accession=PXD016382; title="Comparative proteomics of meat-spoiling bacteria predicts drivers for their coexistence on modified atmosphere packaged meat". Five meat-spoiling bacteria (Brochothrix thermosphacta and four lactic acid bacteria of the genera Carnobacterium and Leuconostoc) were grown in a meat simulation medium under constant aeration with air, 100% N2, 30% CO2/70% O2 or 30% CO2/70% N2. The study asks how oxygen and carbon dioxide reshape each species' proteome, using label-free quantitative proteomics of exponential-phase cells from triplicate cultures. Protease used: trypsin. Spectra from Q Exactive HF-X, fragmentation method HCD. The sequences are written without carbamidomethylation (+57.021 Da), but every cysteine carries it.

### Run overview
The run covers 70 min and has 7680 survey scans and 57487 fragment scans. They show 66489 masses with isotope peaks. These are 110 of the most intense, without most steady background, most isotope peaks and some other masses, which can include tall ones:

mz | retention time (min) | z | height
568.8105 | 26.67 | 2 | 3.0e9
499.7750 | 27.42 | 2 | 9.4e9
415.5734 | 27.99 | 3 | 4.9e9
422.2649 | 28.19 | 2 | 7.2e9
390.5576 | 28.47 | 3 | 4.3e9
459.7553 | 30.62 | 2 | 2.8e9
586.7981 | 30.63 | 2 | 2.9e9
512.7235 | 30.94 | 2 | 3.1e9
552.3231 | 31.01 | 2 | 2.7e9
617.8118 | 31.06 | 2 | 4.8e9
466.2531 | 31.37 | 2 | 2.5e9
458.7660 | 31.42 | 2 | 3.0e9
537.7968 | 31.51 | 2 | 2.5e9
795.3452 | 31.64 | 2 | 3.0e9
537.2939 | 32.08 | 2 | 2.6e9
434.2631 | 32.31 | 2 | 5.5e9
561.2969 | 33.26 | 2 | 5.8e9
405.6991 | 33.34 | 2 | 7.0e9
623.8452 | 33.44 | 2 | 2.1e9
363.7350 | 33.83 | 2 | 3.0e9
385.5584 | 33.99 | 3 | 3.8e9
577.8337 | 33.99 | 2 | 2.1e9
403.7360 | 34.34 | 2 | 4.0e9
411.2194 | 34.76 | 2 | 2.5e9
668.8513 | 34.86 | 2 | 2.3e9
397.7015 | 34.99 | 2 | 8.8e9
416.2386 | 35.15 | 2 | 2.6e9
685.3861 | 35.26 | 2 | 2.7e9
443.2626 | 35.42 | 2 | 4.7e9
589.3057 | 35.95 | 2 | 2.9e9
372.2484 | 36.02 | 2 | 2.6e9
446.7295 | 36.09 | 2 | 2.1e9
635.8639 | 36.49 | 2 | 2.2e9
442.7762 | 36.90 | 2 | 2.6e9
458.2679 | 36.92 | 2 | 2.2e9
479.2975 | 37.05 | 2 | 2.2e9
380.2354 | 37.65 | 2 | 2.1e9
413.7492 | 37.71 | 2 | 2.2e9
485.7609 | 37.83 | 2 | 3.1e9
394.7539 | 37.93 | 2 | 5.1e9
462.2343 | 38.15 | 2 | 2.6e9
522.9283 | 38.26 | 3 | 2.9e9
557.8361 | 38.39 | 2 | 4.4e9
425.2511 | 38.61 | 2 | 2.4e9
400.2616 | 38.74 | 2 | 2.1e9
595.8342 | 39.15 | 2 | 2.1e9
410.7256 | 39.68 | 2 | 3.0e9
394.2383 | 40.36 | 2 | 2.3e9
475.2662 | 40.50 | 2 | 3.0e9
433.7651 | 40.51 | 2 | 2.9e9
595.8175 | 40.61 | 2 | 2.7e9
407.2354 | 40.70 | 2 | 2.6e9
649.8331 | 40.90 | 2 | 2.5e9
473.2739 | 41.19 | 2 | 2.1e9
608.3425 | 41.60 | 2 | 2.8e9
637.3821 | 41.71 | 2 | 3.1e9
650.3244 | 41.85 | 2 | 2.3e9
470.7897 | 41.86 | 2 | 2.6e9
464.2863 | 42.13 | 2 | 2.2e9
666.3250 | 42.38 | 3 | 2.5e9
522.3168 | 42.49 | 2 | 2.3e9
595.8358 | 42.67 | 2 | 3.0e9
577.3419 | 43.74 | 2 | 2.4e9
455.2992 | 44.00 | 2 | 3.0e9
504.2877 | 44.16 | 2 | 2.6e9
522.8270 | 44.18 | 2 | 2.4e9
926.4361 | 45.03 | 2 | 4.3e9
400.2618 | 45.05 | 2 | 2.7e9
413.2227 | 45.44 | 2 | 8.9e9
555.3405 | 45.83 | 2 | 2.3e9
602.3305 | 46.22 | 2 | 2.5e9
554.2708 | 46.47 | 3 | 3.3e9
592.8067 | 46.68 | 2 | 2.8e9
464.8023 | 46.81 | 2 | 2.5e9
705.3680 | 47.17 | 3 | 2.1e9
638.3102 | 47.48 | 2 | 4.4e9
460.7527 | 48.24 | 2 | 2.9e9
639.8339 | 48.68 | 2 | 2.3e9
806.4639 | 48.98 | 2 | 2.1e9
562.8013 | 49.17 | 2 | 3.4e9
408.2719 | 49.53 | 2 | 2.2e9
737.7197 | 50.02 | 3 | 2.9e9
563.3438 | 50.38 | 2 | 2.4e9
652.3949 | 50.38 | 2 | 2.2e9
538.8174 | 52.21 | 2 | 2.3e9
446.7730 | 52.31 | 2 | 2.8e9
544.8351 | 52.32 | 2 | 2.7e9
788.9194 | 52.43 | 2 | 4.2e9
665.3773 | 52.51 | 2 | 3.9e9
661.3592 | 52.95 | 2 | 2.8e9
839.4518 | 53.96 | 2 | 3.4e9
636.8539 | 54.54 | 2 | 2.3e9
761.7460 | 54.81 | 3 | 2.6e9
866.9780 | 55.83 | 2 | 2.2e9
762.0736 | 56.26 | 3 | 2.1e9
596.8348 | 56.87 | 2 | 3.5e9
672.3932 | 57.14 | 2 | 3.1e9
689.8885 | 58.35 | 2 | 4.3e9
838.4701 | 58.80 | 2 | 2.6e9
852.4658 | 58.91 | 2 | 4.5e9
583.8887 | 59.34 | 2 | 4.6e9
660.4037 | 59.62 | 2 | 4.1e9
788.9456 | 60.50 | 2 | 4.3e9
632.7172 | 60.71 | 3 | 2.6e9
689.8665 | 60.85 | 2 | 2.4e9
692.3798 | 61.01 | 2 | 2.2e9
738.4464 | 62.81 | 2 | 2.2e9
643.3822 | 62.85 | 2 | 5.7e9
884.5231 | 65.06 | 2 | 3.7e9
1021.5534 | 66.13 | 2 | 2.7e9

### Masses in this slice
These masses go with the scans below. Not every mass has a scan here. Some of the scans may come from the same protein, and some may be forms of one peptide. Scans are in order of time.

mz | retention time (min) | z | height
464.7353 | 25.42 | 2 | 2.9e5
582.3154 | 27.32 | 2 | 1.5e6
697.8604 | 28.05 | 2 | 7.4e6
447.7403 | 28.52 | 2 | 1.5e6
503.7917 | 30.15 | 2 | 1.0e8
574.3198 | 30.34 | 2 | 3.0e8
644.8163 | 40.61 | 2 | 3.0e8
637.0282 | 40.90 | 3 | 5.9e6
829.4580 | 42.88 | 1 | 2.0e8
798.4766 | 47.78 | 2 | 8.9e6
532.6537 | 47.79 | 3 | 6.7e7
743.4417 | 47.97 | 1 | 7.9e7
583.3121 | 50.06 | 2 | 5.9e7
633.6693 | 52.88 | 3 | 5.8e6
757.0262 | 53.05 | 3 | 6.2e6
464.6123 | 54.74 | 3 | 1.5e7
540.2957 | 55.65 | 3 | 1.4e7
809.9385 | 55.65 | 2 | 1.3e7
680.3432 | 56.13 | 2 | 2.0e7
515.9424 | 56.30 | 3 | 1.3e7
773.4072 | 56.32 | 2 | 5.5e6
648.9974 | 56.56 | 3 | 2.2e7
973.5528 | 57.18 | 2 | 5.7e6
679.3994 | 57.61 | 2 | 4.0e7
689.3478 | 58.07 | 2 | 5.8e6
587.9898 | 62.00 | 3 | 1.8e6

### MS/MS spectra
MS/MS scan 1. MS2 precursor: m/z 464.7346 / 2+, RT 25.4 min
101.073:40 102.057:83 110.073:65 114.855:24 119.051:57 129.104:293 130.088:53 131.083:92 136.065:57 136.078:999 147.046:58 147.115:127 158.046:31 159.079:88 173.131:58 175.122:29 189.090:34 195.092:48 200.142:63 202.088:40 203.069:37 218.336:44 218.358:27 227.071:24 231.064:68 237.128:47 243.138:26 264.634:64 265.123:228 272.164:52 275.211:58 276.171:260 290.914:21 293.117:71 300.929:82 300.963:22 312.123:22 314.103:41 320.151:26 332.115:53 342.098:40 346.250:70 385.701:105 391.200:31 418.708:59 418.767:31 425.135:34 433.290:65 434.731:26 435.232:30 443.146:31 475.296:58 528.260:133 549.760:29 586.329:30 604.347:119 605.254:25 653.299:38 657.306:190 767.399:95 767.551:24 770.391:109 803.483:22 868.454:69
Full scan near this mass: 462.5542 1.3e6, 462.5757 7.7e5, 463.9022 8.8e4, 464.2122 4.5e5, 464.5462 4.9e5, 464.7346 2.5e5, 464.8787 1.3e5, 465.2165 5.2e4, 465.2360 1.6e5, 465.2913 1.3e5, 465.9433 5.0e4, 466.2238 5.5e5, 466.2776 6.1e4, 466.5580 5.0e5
Putative peptide: SAIEHDTR [confident, 99%]
Ion assignments: 102.057 imm E, 110.073 imm H, 131.083 a_2, 159.079 b_2, 175.122 y_1, 264.634 y_4^2, 272.164 b_3, 276.171 y_2, 320.151 y_5-H2O^2, 385.701 y_6^2, 391.200 y_3, 528.260 y_4, 653.299 b_6, 657.306 y_5, 770.391 y_6

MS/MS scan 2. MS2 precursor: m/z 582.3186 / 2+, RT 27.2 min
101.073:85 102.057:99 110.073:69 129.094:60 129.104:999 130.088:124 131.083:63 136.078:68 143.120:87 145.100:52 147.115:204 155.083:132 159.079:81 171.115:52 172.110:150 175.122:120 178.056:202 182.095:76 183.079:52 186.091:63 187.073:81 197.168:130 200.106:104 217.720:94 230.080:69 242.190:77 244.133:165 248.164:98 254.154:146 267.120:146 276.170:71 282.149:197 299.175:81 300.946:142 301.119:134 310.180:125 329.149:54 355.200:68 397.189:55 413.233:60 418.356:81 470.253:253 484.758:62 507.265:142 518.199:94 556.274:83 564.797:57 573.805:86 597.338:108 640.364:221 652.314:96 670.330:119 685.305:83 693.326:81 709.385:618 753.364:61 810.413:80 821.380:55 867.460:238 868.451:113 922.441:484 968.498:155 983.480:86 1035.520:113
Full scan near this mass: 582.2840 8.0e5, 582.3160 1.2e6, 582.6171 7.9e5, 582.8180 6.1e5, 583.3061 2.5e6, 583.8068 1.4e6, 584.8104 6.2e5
Putative peptide: KITQADGW(ox)TK [leaning, 75%]
Ion assignments: 101.073 imm Q, 129.104 y_1-H2O, 130.088 y_1-NH3, 147.115 y_1, 242.190 b_2, 248.164 y_2, 507.265 y_4, 573.805 parent-NH3^2, 693.326 y_6, 821.380 y_7, 922.441 y_8, 1035.520 y_9

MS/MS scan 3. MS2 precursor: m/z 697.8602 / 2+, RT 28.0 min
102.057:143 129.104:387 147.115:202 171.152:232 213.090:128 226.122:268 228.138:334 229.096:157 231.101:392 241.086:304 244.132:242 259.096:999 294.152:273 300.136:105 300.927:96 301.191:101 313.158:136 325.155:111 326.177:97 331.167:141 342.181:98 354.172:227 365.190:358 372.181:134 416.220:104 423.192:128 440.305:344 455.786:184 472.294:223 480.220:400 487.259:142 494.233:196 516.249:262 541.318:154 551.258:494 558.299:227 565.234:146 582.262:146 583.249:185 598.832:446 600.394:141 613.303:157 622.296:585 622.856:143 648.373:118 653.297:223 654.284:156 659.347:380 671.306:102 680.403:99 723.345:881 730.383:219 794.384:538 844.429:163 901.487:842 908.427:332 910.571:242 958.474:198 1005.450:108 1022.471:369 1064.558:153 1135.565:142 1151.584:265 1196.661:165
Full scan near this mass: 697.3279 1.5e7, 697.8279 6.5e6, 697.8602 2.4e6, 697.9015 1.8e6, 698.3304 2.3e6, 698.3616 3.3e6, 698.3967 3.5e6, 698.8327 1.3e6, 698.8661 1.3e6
Putative peptide: DKSYPSQLSGGQK [fairly confident, 90%]
Ion assignments: 129.104 y_1-H2O, 147.115 y_1, 226.122 b_2-H2O, 244.132 b_2, 313.158 b_3-H2O, 331.167 b_3, 494.233 b_4, 901.487 y_9, 1064.558 y_10, 1151.584 y_11
Likely also present: EELNNATAADAM(ox)K, charge 2, m/z 697.33; its peaks: 259.096 b_2, 294.152 y_2, 365.190 y_3, 372.181 b_3, 480.220 y_4, 551.258 y_5, 622.296 y_6, 671.306 b_6, 723.345 y_7, 794.384 y_8, 908.427 y_9, 1022.471 y_10, 1135.565 y_11

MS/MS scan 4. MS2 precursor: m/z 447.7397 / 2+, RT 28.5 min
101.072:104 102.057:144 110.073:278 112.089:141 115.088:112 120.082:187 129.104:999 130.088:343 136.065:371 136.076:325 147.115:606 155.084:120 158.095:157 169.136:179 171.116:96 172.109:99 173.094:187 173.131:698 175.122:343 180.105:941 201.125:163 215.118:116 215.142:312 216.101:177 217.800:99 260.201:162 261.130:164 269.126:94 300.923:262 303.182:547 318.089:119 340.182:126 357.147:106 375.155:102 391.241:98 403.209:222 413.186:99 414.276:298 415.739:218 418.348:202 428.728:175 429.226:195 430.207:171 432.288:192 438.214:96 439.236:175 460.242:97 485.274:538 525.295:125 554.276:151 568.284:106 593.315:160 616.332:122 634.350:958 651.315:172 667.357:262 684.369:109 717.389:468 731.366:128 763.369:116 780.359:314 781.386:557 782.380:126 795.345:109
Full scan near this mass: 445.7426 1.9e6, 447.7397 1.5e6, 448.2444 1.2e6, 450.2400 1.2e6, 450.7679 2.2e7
Putative peptide: IM(ox)SDATLK [confident, 99%]
Ion assignments: 129.104 y_1-H2O, 130.088 y_1-NH3, 147.115 y_1, 260.201 y_2, 261.130 b_2, 375.155 int(SDAT), 414.276 y_4-H2O, 415.739 parent-CH4SO^2, 432.288 y_4, 634.350 y_6, 684.369 b_7-CH4SO, 717.389 y_7-CH4SO, 763.369 y_7-H2O, 781.386 y_7

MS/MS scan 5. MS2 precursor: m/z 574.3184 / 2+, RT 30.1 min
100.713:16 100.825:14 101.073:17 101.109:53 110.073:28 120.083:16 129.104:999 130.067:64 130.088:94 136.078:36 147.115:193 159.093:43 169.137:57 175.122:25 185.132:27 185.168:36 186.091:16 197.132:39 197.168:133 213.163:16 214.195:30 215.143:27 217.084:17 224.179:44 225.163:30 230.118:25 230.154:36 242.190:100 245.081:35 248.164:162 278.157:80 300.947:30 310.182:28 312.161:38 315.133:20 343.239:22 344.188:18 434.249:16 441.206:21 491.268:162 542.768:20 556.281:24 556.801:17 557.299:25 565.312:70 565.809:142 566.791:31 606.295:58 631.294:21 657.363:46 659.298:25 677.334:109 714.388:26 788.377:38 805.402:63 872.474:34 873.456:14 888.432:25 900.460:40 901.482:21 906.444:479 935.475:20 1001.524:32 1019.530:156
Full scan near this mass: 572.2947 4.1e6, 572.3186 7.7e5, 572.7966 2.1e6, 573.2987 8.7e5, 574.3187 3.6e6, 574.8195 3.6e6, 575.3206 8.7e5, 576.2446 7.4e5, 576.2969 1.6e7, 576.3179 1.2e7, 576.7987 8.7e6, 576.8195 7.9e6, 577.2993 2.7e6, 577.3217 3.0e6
Putative peptide: KITQADGWTK [confident, 99%]
Ion assignments: 101.073 imm Q, 101.109 a_1, 129.104 y_1-H2O, 130.088 y_1-NH3, 147.115 y_1, 159.093 imm W, 197.132 int(IT-H2O), 214.195 a_2, 215.143 int(IT), 224.179 b_2-H2O, 225.163 b_2-NH3, 230.118 int(TQ), 230.154 y_2-H2O, 242.190 b_2, 248.164 y_2, 315.133 int(QAD), 343.239 b_3, 434.249 y_3, 491.268 y_4, 565.312 parent-H2O^2, 565.809 parent-NH3^2, 606.295 y_5, 657.363 b_6, 677.334 y_6, 714.388 b_7, 805.402 y_7, 888.432 y_8-H2O, 906.444 y_8, 1001.524 b_9, 1019.530 y_9

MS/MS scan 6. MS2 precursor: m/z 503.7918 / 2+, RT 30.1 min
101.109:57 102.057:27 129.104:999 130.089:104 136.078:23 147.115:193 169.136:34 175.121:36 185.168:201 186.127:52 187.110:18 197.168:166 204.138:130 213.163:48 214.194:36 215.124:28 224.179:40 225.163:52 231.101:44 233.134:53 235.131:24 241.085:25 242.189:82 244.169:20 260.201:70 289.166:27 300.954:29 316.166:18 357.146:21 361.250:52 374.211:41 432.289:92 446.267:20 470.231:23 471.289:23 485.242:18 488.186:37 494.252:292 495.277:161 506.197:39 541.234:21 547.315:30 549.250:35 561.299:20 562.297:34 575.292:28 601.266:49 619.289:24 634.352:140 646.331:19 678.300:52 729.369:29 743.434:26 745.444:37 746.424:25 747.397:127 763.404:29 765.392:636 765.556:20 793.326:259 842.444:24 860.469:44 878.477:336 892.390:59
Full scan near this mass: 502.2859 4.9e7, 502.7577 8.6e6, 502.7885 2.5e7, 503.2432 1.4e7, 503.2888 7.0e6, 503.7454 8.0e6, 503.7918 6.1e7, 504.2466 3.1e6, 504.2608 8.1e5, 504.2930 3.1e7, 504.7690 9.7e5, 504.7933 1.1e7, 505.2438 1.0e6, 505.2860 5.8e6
Against scan 4, this peptide measures about 112.10 Da heavier. Shared peaks include that scan's y_1, y_2, y_4 and y_6.
Putative peptide: KIMSDATLK [confident, 99%]
Ion assignments: 101.109 a_1, 129.104 y_1-H2O, 130.089 y_1-NH3, 147.115 y_1, 214.194 a_2, 224.179 b_2-H2O, 225.163 b_2-NH3, 242.189 b_2, 260.201 y_2, 361.250 y_3, 432.289 y_4, 495.277 parent-NH3^2, 547.315 y_5, 575.292 b_5, 634.352 y_6, 646.331 b_6, 729.369 b_7-H2O, 765.392 y_7, 860.469 b_8, 878.477 y_8

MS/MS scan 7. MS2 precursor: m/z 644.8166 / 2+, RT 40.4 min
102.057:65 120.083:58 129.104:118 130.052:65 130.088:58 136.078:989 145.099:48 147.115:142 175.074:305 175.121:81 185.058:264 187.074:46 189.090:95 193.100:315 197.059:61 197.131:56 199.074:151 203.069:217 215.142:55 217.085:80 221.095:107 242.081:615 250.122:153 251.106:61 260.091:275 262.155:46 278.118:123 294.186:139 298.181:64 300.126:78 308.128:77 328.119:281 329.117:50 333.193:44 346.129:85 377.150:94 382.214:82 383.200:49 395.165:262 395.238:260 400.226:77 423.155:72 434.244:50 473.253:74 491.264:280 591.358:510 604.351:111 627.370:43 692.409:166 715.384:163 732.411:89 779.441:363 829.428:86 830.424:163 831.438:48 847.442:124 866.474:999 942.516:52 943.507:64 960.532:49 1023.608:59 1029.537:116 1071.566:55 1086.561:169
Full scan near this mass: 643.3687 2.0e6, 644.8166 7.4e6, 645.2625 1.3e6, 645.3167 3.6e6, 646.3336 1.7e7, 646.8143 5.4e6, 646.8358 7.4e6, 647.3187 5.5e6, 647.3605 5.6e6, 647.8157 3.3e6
Putative peptide: DSGYSSTPVTFK [confident, 99%]
Ion assignments: 120.083 imm F, 129.104 y_1-H2O, 130.088 y_1-NH3, 136.078 imm Y, 147.115 y_1, 175.074 a_2, 185.058 b_2-H2O, 189.090 int(ST), 193.100 int(GY-CO), 197.131 int(PV), 203.069 b_2, 221.095 int(GY), 242.081 b_3-H2O, 251.106 int(YS), 260.091 b_3, 294.186 y_2, 298.181 int(TPV), 308.128 int(SGY), 395.238 y_3, 423.155 b_4, 591.358 y_5, 692.409 y_6, 779.441 y_7, 866.474 y_8, 1029.537 y_9, 1086.561 y_10

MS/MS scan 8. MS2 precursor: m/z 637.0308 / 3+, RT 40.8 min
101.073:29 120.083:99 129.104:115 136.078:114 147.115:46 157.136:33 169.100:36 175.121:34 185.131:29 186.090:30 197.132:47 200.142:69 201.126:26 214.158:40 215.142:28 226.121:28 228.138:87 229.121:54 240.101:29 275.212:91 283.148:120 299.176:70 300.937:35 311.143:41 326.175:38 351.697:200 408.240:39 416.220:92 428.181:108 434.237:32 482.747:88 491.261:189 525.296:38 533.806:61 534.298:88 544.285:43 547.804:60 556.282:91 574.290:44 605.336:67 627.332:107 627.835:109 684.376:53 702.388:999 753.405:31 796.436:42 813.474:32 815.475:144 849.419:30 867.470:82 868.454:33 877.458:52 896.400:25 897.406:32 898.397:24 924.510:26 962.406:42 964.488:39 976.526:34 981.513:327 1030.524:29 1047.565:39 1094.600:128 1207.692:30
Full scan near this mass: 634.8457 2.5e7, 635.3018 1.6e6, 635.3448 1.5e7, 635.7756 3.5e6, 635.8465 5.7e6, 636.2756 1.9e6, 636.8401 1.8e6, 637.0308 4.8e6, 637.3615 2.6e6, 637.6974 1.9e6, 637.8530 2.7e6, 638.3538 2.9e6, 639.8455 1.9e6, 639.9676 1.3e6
Putative peptide: LDNKPVEANILPASGDKK [confident, 99%]
Ion assignments: 129.104 y_1-H2O, 147.115 y_1, 169.100 int(PA), 186.090 int(AN), 197.132 int(PV), 200.142 int(NI-CO), 201.126 a_2, 228.138 int(NI), 229.121 b_2, 275.212 y_2, 299.176 int(ANI), 326.175 int(PVE), 351.697 y_7^2, 408.240 y_8^2, 428.181 int(PASGD), 434.237 b_8^2, 482.747 b_9-NH3^2, 491.261 b_9^2, 534.298 y_5, 547.804 b_10^2, 556.282 int(PASGDK), 605.336 y_6, 684.376 y_7-H2O, 702.388 y_7, 796.436 b_7, 815.475 y_8, 867.470 b_8, 964.488 b_9-NH3, 981.513 b_9, 1094.600 b_10, 1207.692 b_11

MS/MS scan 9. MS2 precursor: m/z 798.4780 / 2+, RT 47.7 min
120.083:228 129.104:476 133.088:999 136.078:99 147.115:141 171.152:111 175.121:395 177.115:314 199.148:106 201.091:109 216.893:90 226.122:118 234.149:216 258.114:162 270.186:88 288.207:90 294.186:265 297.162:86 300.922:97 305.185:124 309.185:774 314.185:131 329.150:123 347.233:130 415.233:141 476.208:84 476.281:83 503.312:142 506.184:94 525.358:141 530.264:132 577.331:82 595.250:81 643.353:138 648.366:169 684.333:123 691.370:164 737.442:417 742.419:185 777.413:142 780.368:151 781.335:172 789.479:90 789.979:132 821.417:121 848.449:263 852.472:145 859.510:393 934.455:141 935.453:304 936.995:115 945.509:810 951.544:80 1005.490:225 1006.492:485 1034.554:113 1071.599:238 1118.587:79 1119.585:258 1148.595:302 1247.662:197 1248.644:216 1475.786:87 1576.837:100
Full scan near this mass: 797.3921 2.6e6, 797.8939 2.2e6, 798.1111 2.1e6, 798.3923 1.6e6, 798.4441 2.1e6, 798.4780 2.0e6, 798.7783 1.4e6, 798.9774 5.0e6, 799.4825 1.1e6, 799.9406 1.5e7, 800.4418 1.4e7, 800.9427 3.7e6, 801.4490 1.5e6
Putative peptide: VVAVRPDGSLNISLR [fairly confident, 90%]
Ion assignments: 171.152 a_2, 175.121 y_1, 199.148 b_2, 270.186 b_3, 288.207 y_2, 525.358 b_5, 737.442 b_7, 789.479 parent-H2O^2, 789.979 parent-H2O^2+i, 859.510 y_8, 1071.599 y_10
Likely also present: SSTAELANETCAAIR, charge 2, m/z 797.39; its peaks: 476.208 b_5, 691.370 y_6, 934.455 y_8, 1005.490 y_9, 1118.587 y_10

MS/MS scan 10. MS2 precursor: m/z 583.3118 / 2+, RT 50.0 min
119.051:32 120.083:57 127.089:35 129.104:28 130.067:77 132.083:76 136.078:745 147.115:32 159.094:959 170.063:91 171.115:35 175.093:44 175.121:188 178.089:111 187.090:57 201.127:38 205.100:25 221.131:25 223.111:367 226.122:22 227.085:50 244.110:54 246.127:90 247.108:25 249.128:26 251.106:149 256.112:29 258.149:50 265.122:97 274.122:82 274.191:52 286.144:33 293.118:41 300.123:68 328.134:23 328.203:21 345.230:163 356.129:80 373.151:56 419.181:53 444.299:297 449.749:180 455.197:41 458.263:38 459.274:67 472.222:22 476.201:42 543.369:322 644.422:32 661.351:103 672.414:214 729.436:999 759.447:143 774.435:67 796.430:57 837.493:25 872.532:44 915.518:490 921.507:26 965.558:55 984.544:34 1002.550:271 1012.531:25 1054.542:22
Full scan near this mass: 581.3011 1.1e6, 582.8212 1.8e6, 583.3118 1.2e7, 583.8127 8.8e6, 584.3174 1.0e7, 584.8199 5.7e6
Putative peptide: YSWGEVVAVR [confident, 99%]
Ion assignments: 136.078 imm Y, 159.094 imm W, 171.115 int(VA), 175.121 y_1, 223.111 a_2, 244.110 int(WG), 246.127 int(SW-CO), 251.106 b_2, 256.112 int(SW-H2O), 274.122 int(SW), 274.191 y_2, 286.144 int(GEV), 328.203 y_3-NH3, 345.230 y_3, 419.181 b_3-H2O, 444.299 y_4, 449.749 y_8-NH3^2, 458.263 y_8^2, 472.222 int(WGEV), 476.201 b_4-H2O, 543.369 y_5, 672.414 y_6, 729.436 y_7, 915.518 y_8, 984.544 y_9-H2O, 1002.550 y_9

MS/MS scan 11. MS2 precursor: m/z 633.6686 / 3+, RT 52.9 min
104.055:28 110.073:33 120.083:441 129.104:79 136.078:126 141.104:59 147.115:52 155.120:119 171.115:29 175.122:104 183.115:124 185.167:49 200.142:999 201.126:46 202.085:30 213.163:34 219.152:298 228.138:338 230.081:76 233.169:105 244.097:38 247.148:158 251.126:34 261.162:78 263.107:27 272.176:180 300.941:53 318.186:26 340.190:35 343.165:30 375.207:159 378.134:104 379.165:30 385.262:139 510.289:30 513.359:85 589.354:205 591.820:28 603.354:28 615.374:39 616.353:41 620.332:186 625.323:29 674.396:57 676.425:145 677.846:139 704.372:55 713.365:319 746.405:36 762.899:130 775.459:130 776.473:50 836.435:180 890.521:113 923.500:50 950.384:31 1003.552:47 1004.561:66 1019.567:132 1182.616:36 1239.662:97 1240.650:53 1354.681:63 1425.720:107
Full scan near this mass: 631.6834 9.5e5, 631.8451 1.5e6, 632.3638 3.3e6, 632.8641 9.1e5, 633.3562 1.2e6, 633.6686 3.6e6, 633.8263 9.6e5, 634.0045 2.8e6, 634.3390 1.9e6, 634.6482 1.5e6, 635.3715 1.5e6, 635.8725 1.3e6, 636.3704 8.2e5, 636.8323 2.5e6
Putative peptide: NIFVADGYEDVYKLPR [confident, 99%]
Ion assignments: 120.083 imm F, 136.078 imm Y, 171.115 int(VA), 175.122 y_1, 200.142 a_2, 219.152 int(FV-CO), 228.138 b_2, 233.169 int(IF-CO), 244.097 int(ADG), 247.148 int(FV), 261.162 int(IF), 272.176 y_2, 318.186 int(FVA), 343.165 int(VADG), 375.207 b_3, 385.262 y_3, 510.289 y_8^2, 513.359 y_4, 591.820 y_9^2, 620.332 y_10^2, 676.425 y_5, 677.846 y_11^2, 713.365 y_12^2, 762.899 y_13^2, 836.435 y_14^2, 890.521 y_7, 1019.567 y_8, 1239.662 y_10, 1354.681 y_11, 1425.720 y_12

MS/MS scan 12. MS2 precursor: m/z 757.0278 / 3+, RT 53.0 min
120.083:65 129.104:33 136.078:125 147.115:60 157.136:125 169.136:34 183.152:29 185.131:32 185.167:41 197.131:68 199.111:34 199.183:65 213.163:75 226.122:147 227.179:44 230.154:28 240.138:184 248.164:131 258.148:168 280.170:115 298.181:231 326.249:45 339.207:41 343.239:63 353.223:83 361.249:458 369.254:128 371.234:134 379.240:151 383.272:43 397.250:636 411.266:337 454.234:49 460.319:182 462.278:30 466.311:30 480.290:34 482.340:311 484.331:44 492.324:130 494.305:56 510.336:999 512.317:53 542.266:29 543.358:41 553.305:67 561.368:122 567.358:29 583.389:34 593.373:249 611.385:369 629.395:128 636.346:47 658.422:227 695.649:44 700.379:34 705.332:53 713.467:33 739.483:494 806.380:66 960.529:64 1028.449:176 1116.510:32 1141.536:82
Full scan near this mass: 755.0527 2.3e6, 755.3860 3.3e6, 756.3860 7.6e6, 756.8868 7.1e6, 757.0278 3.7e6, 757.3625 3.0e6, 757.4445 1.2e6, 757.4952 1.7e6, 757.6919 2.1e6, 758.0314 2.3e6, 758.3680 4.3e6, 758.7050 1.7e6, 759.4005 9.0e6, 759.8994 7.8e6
Putative peptide: AIPQIDVFGEDDYTYEEHK [leaning, 70%]
Ion assignments: 120.083 imm F, 129.104 y_1-H2O, 136.078 imm Y, 147.115 y_1, 157.136 a_2, 185.131 b_2, 542.266 y_4, 695.649 y_17^3, 705.332 y_5, 806.380 y_6

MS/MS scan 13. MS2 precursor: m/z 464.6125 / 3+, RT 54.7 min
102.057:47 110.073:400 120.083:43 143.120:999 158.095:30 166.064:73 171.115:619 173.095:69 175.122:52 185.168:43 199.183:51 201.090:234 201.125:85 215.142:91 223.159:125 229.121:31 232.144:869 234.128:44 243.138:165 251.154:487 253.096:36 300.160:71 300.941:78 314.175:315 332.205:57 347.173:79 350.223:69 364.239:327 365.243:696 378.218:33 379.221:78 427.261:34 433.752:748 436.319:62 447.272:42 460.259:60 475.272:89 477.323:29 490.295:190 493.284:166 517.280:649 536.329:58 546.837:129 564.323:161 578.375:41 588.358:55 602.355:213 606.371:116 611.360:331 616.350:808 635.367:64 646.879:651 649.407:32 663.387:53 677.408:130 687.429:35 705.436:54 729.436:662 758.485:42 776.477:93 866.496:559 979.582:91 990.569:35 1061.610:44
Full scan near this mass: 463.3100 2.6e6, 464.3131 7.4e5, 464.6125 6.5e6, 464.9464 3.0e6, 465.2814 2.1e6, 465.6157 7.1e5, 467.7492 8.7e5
Putative peptide: VAELIHLVGLDGR [confident, 99%]
Ion assignments: 102.057 imm E, 110.073 imm H, 143.120 a_2, 158.095 y_1-NH3, 171.115 b_2, 173.095 int(AE-CO), 175.122 y_1, 201.090 int(AE), 201.125 int(LD-CO), 215.142 int(EL-CO), 223.159 int(IH-CO), 229.121 int(LD), 232.144 y_2, 243.138 int(EL), 251.154 int(IH), 300.160 b_3, 314.175 int(AEL), 347.173 y_3, 350.223 int(HLV), 364.239 int(LIH), 427.261 int(AELI), 433.752 y_8^2, 460.259 y_4, 477.323 int(LIHL), 490.295 y_9^2, 493.284 int(ELIH), 517.280 y_5, 546.837 y_10^2, 602.355 y_11-H2O^2, 611.360 y_11^2, 616.350 y_6, 646.879 y_12^2, 663.387 b_6, 729.436 y_7, 776.477 b_7, 866.496 y_8, 979.582 y_9

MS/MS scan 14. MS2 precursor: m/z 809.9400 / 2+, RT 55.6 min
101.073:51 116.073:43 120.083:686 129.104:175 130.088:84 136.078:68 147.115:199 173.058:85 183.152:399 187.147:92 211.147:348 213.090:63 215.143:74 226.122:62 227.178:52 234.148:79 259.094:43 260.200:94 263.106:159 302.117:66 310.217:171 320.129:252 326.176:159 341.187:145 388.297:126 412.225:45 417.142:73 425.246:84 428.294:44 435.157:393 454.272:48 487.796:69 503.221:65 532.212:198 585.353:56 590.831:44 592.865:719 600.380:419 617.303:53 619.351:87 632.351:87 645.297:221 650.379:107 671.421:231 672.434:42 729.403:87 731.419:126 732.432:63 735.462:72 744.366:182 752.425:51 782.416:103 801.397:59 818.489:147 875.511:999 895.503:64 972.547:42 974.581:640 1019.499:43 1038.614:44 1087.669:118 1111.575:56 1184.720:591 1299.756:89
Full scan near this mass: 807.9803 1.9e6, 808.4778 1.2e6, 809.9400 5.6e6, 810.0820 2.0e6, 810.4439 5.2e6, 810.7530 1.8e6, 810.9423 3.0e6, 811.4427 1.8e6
Putative peptide: DGFDPIVGFAPDKLK [confident, 99%]
Ion assignments: 120.083 imm F, 129.104 y_1-H2O, 130.088 y_1-NH3, 147.115 y_1, 173.058 b_2, 183.152 int(PI-CO), 211.147 int(PI), 213.090 int(DP), 260.200 y_2, 263.106 int(FD), 302.117 b_3-H2O, 310.217 int(PIV), 320.129 b_3, 326.176 int(DPI), 341.187 int(PDK), 388.297 y_3, 412.225 int(APDK), 425.246 int(DPIV), 435.157 b_4, 454.272 int(PDKL), 487.796 y_9^2, 532.212 b_5, 585.353 int(PIVGFA), 592.865 y_11^2, 600.380 y_5, 617.303 a_6, 645.297 b_6, 650.379 y_12^2, 671.421 y_6, 744.366 b_7, 752.425 y_14^2, 801.397 b_8, 818.489 y_7, 875.511 y_8, 974.581 y_9, 1019.499 b_10, 1087.669 y_10, 1184.720 y_11, 1299.756 y_12
Likely also present: KFDAAVVANADNTSELYSQAVSK, charge 3, m/z 810.08; its peaks: 234.148 y_2, 619.351 y_6, 632.351 b_6, 731.419 b_7, 782.416 y_7, 895.503 y_8, 1111.575 y_10

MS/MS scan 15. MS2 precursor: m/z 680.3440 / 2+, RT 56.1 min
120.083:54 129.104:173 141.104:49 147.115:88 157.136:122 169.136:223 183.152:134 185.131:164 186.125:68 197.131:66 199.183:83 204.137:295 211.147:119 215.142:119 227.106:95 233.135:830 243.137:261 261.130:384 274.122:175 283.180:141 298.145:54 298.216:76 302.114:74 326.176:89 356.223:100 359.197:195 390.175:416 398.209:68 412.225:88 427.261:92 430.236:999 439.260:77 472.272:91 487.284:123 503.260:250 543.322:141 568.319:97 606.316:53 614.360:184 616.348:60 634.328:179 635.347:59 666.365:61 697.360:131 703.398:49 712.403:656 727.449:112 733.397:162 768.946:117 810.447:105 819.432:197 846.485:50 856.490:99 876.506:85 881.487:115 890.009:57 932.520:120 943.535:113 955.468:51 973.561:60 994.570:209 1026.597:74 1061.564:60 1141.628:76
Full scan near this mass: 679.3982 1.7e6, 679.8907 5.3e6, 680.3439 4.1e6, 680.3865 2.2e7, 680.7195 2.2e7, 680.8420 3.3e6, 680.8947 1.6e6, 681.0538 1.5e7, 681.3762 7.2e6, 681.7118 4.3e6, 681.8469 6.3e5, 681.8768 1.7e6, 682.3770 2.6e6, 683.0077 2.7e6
Putative peptide: D(-h2o)GFDPIVGFAPDK [leaning, 65%] / DGFD(-h2o)PIVGFAPDK [doubtful, 25%]
Same sequence; the site is what is uncertain.
Ion assignments, assuming the first: 120.083 imm F, 129.104 y_1-H2O, 147.115 y_1, 274.122 a_3, 302.114 b_3, 326.176 int(DPI), 359.197 y_3, 412.225 y_4-H2O, 430.236 y_4, 472.272 y_9^2, 634.328 y_6, 733.397 y_7, 846.485 y_8, 943.535 y_9

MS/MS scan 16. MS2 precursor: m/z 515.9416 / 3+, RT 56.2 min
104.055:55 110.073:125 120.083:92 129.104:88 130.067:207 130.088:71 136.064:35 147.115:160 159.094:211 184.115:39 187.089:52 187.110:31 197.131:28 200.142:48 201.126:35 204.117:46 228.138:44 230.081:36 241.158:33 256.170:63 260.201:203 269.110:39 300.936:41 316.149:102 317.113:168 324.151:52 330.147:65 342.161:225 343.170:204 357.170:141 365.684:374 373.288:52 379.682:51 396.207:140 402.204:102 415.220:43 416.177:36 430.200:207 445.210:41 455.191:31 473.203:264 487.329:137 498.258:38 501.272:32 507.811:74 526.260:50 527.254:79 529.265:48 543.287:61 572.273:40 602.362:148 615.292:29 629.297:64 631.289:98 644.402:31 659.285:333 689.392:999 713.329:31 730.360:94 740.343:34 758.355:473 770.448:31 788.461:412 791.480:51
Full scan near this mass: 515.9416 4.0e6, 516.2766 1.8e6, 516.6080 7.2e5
Putative peptide: GFHMWVVSDNLLK [confident, 99%]
Ion assignments: 104.055 imm M, 110.073 imm H, 120.083 imm F, 129.104 y_1-H2O, 130.088 y_1-NH3, 147.115 y_1, 159.094 imm W, 187.089 b_2-H2O, 187.110 int(VS), 200.142 int(NL-CO), 228.138 int(NL), 230.081 int(DN), 260.201 y_2, 269.110 int(HM), 317.113 int(SDN), 324.151 b_3-H2O, 330.147 b_5^2, 342.161 b_3, 373.288 y_3, 379.682 b_6^2, 430.200 int(SDNL), 445.210 a_4, 455.191 b_4-H2O, 473.203 b_4, 487.329 y_4, 602.362 y_5, 631.289 a_5, 659.285 b_5, 689.392 y_6, 730.360 a_6, 740.343 b_6-H2O, 758.355 b_6, 770.448 y_7-H2O, 788.461 y_7

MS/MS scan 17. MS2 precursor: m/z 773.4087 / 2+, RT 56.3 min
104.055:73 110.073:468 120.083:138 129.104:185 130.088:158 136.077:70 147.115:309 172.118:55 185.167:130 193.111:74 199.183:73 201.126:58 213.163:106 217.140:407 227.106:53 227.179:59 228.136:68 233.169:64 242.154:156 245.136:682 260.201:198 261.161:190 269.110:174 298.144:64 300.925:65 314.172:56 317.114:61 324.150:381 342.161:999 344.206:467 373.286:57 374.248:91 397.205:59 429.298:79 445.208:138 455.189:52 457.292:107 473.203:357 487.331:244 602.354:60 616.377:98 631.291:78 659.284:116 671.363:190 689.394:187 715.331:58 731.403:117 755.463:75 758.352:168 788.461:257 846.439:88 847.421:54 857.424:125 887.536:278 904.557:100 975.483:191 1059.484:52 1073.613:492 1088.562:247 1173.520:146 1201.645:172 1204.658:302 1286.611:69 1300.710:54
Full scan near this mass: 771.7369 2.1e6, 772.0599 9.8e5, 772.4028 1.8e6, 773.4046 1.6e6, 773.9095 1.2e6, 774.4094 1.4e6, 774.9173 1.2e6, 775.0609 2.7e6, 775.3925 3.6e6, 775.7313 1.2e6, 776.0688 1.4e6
Same neutral mass as scan 16, at another charge and at about the same time. The peaks in common include that scan's b_6, y_1, y_2, y_3, y_4, y_5, y_6 and y_7.
Putative peptide: GFHMWVVSDNLLK [confident, 99%]
Ion assignments: 104.055 imm M, 110.073 imm H, 120.083 imm F, 129.104 y_1-H2O, 130.088 y_1-NH3, 147.115 y_1, 199.183 int(LL-CO), 227.179 int(LL), 228.136 int(NL), 260.201 y_2, 269.110 int(HM), 317.114 int(SDN), 324.150 b_3-H2O, 342.161 b_3, 373.286 y_3, 445.208 a_4, 455.189 b_4-H2O, 473.203 b_4, 487.331 y_4, 602.354 y_5, 631.291 a_5, 659.284 b_5, 671.363 y_11^2, 689.394 y_6, 758.352 b_6, 788.461 y_7, 857.424 b_7, 887.536 y_8, 1059.484 b_9, 1073.613 y_9, 1173.520 b_10, 1204.658 y_10, 1286.611 b_11

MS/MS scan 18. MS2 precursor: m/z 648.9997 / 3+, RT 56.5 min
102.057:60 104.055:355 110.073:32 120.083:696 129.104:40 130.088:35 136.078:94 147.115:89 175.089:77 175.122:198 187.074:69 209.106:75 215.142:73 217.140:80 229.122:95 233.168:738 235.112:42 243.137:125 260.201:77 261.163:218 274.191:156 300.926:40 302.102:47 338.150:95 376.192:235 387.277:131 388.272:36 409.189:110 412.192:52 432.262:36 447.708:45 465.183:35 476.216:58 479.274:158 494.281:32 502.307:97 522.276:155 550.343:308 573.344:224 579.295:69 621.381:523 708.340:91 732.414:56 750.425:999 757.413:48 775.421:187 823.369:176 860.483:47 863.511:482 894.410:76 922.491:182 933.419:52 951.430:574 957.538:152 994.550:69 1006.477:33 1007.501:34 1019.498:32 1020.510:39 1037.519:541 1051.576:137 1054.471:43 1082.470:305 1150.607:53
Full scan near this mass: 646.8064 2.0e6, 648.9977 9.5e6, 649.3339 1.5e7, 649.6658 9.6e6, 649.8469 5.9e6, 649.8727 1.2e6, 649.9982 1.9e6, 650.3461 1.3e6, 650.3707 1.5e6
Putative peptide: AHEALGEDAGMIEAYLVR [confident, 99%]
Ion assignments: 102.057 imm E, 104.055 imm M, 110.073 imm H, 136.078 imm Y, 175.122 y_1, 187.074 int(GE), 209.106 b_2, 215.142 int(IE-CO), 235.112 int(AY), 243.137 int(IE), 274.191 y_2, 302.102 int(GED), 338.150 b_3, 387.277 y_3, 409.189 b_4, 412.192 b_8^2, 432.262 y_7^2, 447.708 b_9^2, 476.216 b_10^2, 494.281 a_5, 522.276 b_5, 550.343 y_4, 579.295 b_6, 621.381 y_5, 708.340 b_7, 732.414 y_6-H2O, 750.425 y_6, 823.369 b_8, 863.511 y_7, 894.410 b_9, 933.419 b_10-H2O, 951.430 b_10, 994.550 y_8, 1051.576 y_9, 1054.471 a_11, 1082.470 b_11

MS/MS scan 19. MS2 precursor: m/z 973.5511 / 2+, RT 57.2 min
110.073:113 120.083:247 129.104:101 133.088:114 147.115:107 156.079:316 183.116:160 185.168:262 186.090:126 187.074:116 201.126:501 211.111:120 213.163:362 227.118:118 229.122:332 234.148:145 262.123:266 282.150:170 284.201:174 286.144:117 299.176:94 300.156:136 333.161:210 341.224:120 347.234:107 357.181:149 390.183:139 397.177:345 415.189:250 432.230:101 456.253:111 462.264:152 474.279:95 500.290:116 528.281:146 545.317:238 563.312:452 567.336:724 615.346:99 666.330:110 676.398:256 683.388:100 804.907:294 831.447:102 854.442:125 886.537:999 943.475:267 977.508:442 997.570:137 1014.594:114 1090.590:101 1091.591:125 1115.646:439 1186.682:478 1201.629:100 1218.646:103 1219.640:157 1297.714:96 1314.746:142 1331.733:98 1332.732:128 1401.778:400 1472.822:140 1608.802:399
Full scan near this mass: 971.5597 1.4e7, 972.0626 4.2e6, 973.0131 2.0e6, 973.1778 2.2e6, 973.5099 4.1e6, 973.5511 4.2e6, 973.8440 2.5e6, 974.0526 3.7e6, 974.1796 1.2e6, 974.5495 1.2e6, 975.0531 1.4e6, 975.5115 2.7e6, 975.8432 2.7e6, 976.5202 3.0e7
Putative peptide: LVFNASQATQPIITDLSK [confident, 99%]
Ion assignments: 120.083 imm F, 129.104 y_1-H2O, 147.115 y_1, 183.116 int(LS-H2O), 185.168 a_2, 186.090 int(NA), 201.126 int(LS), 213.163 b_2, 229.122 int(DL), 234.148 y_2, 262.123 int(FN), 333.161 int(FNA), 347.234 y_3, 432.230 int(VFNA), 462.264 y_4, 474.279 b_4, 545.317 b_5, 563.312 y_5, 676.398 y_6, 831.447 b_8, 886.537 y_8, 997.570 y_9-NH3, 1014.594 y_9, 1115.646 y_10, 1186.682 y_11, 1297.714 y_12-NH3, 1314.746 y_12, 1401.778 y_13, 1472.822 y_14

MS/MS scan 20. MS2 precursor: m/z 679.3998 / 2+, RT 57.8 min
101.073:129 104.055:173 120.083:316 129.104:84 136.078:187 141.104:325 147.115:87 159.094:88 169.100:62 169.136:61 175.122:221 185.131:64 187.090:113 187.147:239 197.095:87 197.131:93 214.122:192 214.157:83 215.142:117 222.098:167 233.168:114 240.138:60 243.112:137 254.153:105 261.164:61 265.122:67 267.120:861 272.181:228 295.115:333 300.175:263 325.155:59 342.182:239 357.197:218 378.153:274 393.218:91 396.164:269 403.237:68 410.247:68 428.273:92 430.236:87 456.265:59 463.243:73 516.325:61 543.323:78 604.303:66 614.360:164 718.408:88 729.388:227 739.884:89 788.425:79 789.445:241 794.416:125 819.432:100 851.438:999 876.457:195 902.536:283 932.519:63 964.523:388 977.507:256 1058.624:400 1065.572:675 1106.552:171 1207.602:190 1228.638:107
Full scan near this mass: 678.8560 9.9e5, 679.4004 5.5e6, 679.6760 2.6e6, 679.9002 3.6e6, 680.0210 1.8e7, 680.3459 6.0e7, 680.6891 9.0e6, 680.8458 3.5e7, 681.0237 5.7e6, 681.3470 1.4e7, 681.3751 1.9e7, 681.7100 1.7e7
Putative peptide: LWGVLATEEVIK [fairly confident, 90%]
Ion assignments: 129.104 y_1-H2O, 147.115 y_1, 159.094 imm W, 272.181 a_2, 300.175 b_2, 357.197 b_3, 428.273 a_4, 456.265 b_4, 718.408 y_6, 789.445 y_7, 902.536 y_8, 1058.624 y_10

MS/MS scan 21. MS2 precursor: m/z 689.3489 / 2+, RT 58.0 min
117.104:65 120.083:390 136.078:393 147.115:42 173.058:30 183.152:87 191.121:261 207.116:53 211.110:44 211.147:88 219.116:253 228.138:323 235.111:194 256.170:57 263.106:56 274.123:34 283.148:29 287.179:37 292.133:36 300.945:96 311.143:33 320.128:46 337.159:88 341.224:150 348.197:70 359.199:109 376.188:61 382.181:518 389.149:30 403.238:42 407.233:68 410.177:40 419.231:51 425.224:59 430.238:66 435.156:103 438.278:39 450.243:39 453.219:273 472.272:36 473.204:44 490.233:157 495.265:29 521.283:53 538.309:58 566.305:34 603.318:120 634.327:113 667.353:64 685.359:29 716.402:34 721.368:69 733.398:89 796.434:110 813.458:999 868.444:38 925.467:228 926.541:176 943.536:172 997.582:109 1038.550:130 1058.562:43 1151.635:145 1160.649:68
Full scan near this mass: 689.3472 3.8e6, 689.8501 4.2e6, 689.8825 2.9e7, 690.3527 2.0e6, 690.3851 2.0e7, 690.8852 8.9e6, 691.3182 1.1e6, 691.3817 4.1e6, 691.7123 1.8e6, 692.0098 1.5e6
Relative to scan 14, the neutral mass is about 241.18 Da lighter. The peaks in common include scan 14's b_2, b_3, b_4 and y_1. Shifted by that mass: that scan's y_5 to 359.199 (y_3 here), y_6 to 430.238 (y_4 here), y_8 to 634.327 (y_6 here), y_9 to 733.398 (y_7 here), y_11 to 943.536 (y_9 here).
Putative peptide: DGFDPIVGFAPDK [confident, 99%]
Ion assignments: 120.083 imm F, 147.115 y_1, 173.058 b_2, 292.133 a_3, 320.128 b_3, 359.199 y_3, 430.238 y_4, 435.156 b_4, 472.272 y_9^2, 603.318 y_11^2, 634.327 y_6, 733.398 y_7, 943.536 y_9, 1058.562 y_10
Likely also present: AFYALPLLNNDK, charge 2, m/z 689.88; its peaks: 219.116 b_2, 376.188 y_3, 382.181 b_3, 453.219 b_4, 490.233 y_4, 566.305 b_5, 716.402 y_6, 813.458 y_7, 926.541 y_8, 997.582 y_9, 1160.649 y_10

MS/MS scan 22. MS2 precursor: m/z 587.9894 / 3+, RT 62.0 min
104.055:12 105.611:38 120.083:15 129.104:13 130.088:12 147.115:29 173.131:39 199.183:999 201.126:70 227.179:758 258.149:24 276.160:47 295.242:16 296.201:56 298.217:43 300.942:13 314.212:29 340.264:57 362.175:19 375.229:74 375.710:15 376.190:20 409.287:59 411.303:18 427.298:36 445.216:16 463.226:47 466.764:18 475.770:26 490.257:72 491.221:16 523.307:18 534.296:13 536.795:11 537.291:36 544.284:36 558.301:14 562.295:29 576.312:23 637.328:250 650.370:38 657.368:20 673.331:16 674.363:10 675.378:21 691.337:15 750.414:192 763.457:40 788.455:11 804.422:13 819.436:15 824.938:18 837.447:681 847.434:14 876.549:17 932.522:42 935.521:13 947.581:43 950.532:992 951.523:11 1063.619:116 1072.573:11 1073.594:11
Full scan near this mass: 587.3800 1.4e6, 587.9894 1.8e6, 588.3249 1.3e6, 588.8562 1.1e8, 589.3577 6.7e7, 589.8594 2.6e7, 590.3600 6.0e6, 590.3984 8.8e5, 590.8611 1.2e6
Putative peptide: IGMIFQHFNLLWSR [fairly confident, 85%]
Ion assignments: 104.055 imm M, 120.083 imm F, 536.795 y_8^2, 544.284 y_4-NH3, 657.368 y_5-NH3, 673.331 b_6-NH3, 674.363 y_10^2, 788.455 y_6, 824.938 y_13^2, 935.521 y_7, 1072.573 y_8
Likely also present: LLLSIFDVEK, charge 2, m/z 588.86; its peaks: 147.115 y_1, 227.179 b_2, 276.160 y_2, 340.264 b_3, 375.229 y_3, 427.298 b_4, 490.257 y_4, 637.328 y_5, 750.414 y_6, 837.447 y_7, 950.532 y_8, 1063.619 y_9

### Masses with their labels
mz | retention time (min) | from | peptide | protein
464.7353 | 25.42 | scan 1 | SAIEHDTR | Uncharacterized protein (A0A1D2LQG5)
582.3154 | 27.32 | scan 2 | KITQADGW(ox)TK (uncertain) | DNA-binding protein (A0A291BV87), if the peptide is right
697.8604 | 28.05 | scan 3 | DKSYPSQLSGGQK | metN
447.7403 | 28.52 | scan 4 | IM(ox)SDATLK | asd
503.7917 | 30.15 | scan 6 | KIMSDATLK | asd
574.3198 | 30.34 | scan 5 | KITQADGWTK | DNA-binding protein (A0A291BV87)
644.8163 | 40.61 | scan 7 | DSGYSSTPVTFK | NrdH-redoxin (A0A1D2L9A2)
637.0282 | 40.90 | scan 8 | LDNKPVEANILPASGDKK | asd
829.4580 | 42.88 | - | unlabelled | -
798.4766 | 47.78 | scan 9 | VVAVRPDGSLNISLR | DNA-binding protein (A0A291BV87)
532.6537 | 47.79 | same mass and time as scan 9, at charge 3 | VVAVRPDGSLNISLR | DNA-binding protein (A0A291BV87)
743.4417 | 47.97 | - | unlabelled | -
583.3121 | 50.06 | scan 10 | YSWGEVVAVR | DNA-binding protein (A0A291BV87)
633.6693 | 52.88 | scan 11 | NIFVADGYEDVYKLPR | DNA-binding protein (A0A291BV87)
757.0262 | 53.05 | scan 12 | AIPQIDVFGEDDYTYEEHK (uncertain) | asd, if the peptide is right
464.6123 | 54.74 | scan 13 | VAELIHLVGLDGR | metN
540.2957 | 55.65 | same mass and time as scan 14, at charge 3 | DGFDPIVGFAPDKLK | NrdH-redoxin (A0A1D2L9A2)
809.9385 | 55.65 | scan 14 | DGFDPIVGFAPDKLK | NrdH-redoxin (A0A1D2L9A2)
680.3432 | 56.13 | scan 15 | D(-h2o)GFDPIVGFAPDK (site uncertain) | NrdH-redoxin (A0A1D2L9A2)
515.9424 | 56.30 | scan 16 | GFHMWVVSDNLLK | asd
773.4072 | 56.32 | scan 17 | GFHMWVVSDNLLK | asd
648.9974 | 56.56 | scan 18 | AHEALGEDAGMIEAYLVR | DNA-binding protein (A0A291BV87)
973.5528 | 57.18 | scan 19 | LVFNASQATQPIITDLSK | metN
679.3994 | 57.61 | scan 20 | LWGVLATEEVIK | DNA-binding protein (A0A291BV87)
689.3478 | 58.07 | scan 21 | DGFDPIVGFAPDK | NrdH-redoxin (A0A1D2L9A2)
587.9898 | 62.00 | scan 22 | IGMIFQHFNLLWSR | metN

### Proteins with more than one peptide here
- Scans 3, 13, 19 and 22: 4 peptides of Methionine ABC transporter (ATP-binding protein) (metN, A0A2X0RZC7). These scans cover residues 84-97, 121-146 and 269-286 of its 340 residues.
- Scans 4, 6, 8, 16 and 17: 4 peptides of Aspartate-semialdehyde dehydrogenase (asd, A0A1D2LWF2). These scans cover residues 178-195, 228-236 and 315-327 of its 346 residues. Scan 12 may belong here too.
- Scans 5, 9, 10, 11, 18 and 20: 6 peptides of DNA-binding protein (BTBSAS_100025, A0A291BV87). These scans cover residues 25-40, 81-90, 138-149, 207-221, 224-241 and 280-289 of its 308 residues. Scan 2 may belong here too.
- Scans 7, 14, 15 and 21: 3 peptides of NrdH-redoxin (BTBSAS_210026, A0A1D2L9A2). These scans cover residues 46-72 of its 76 residues.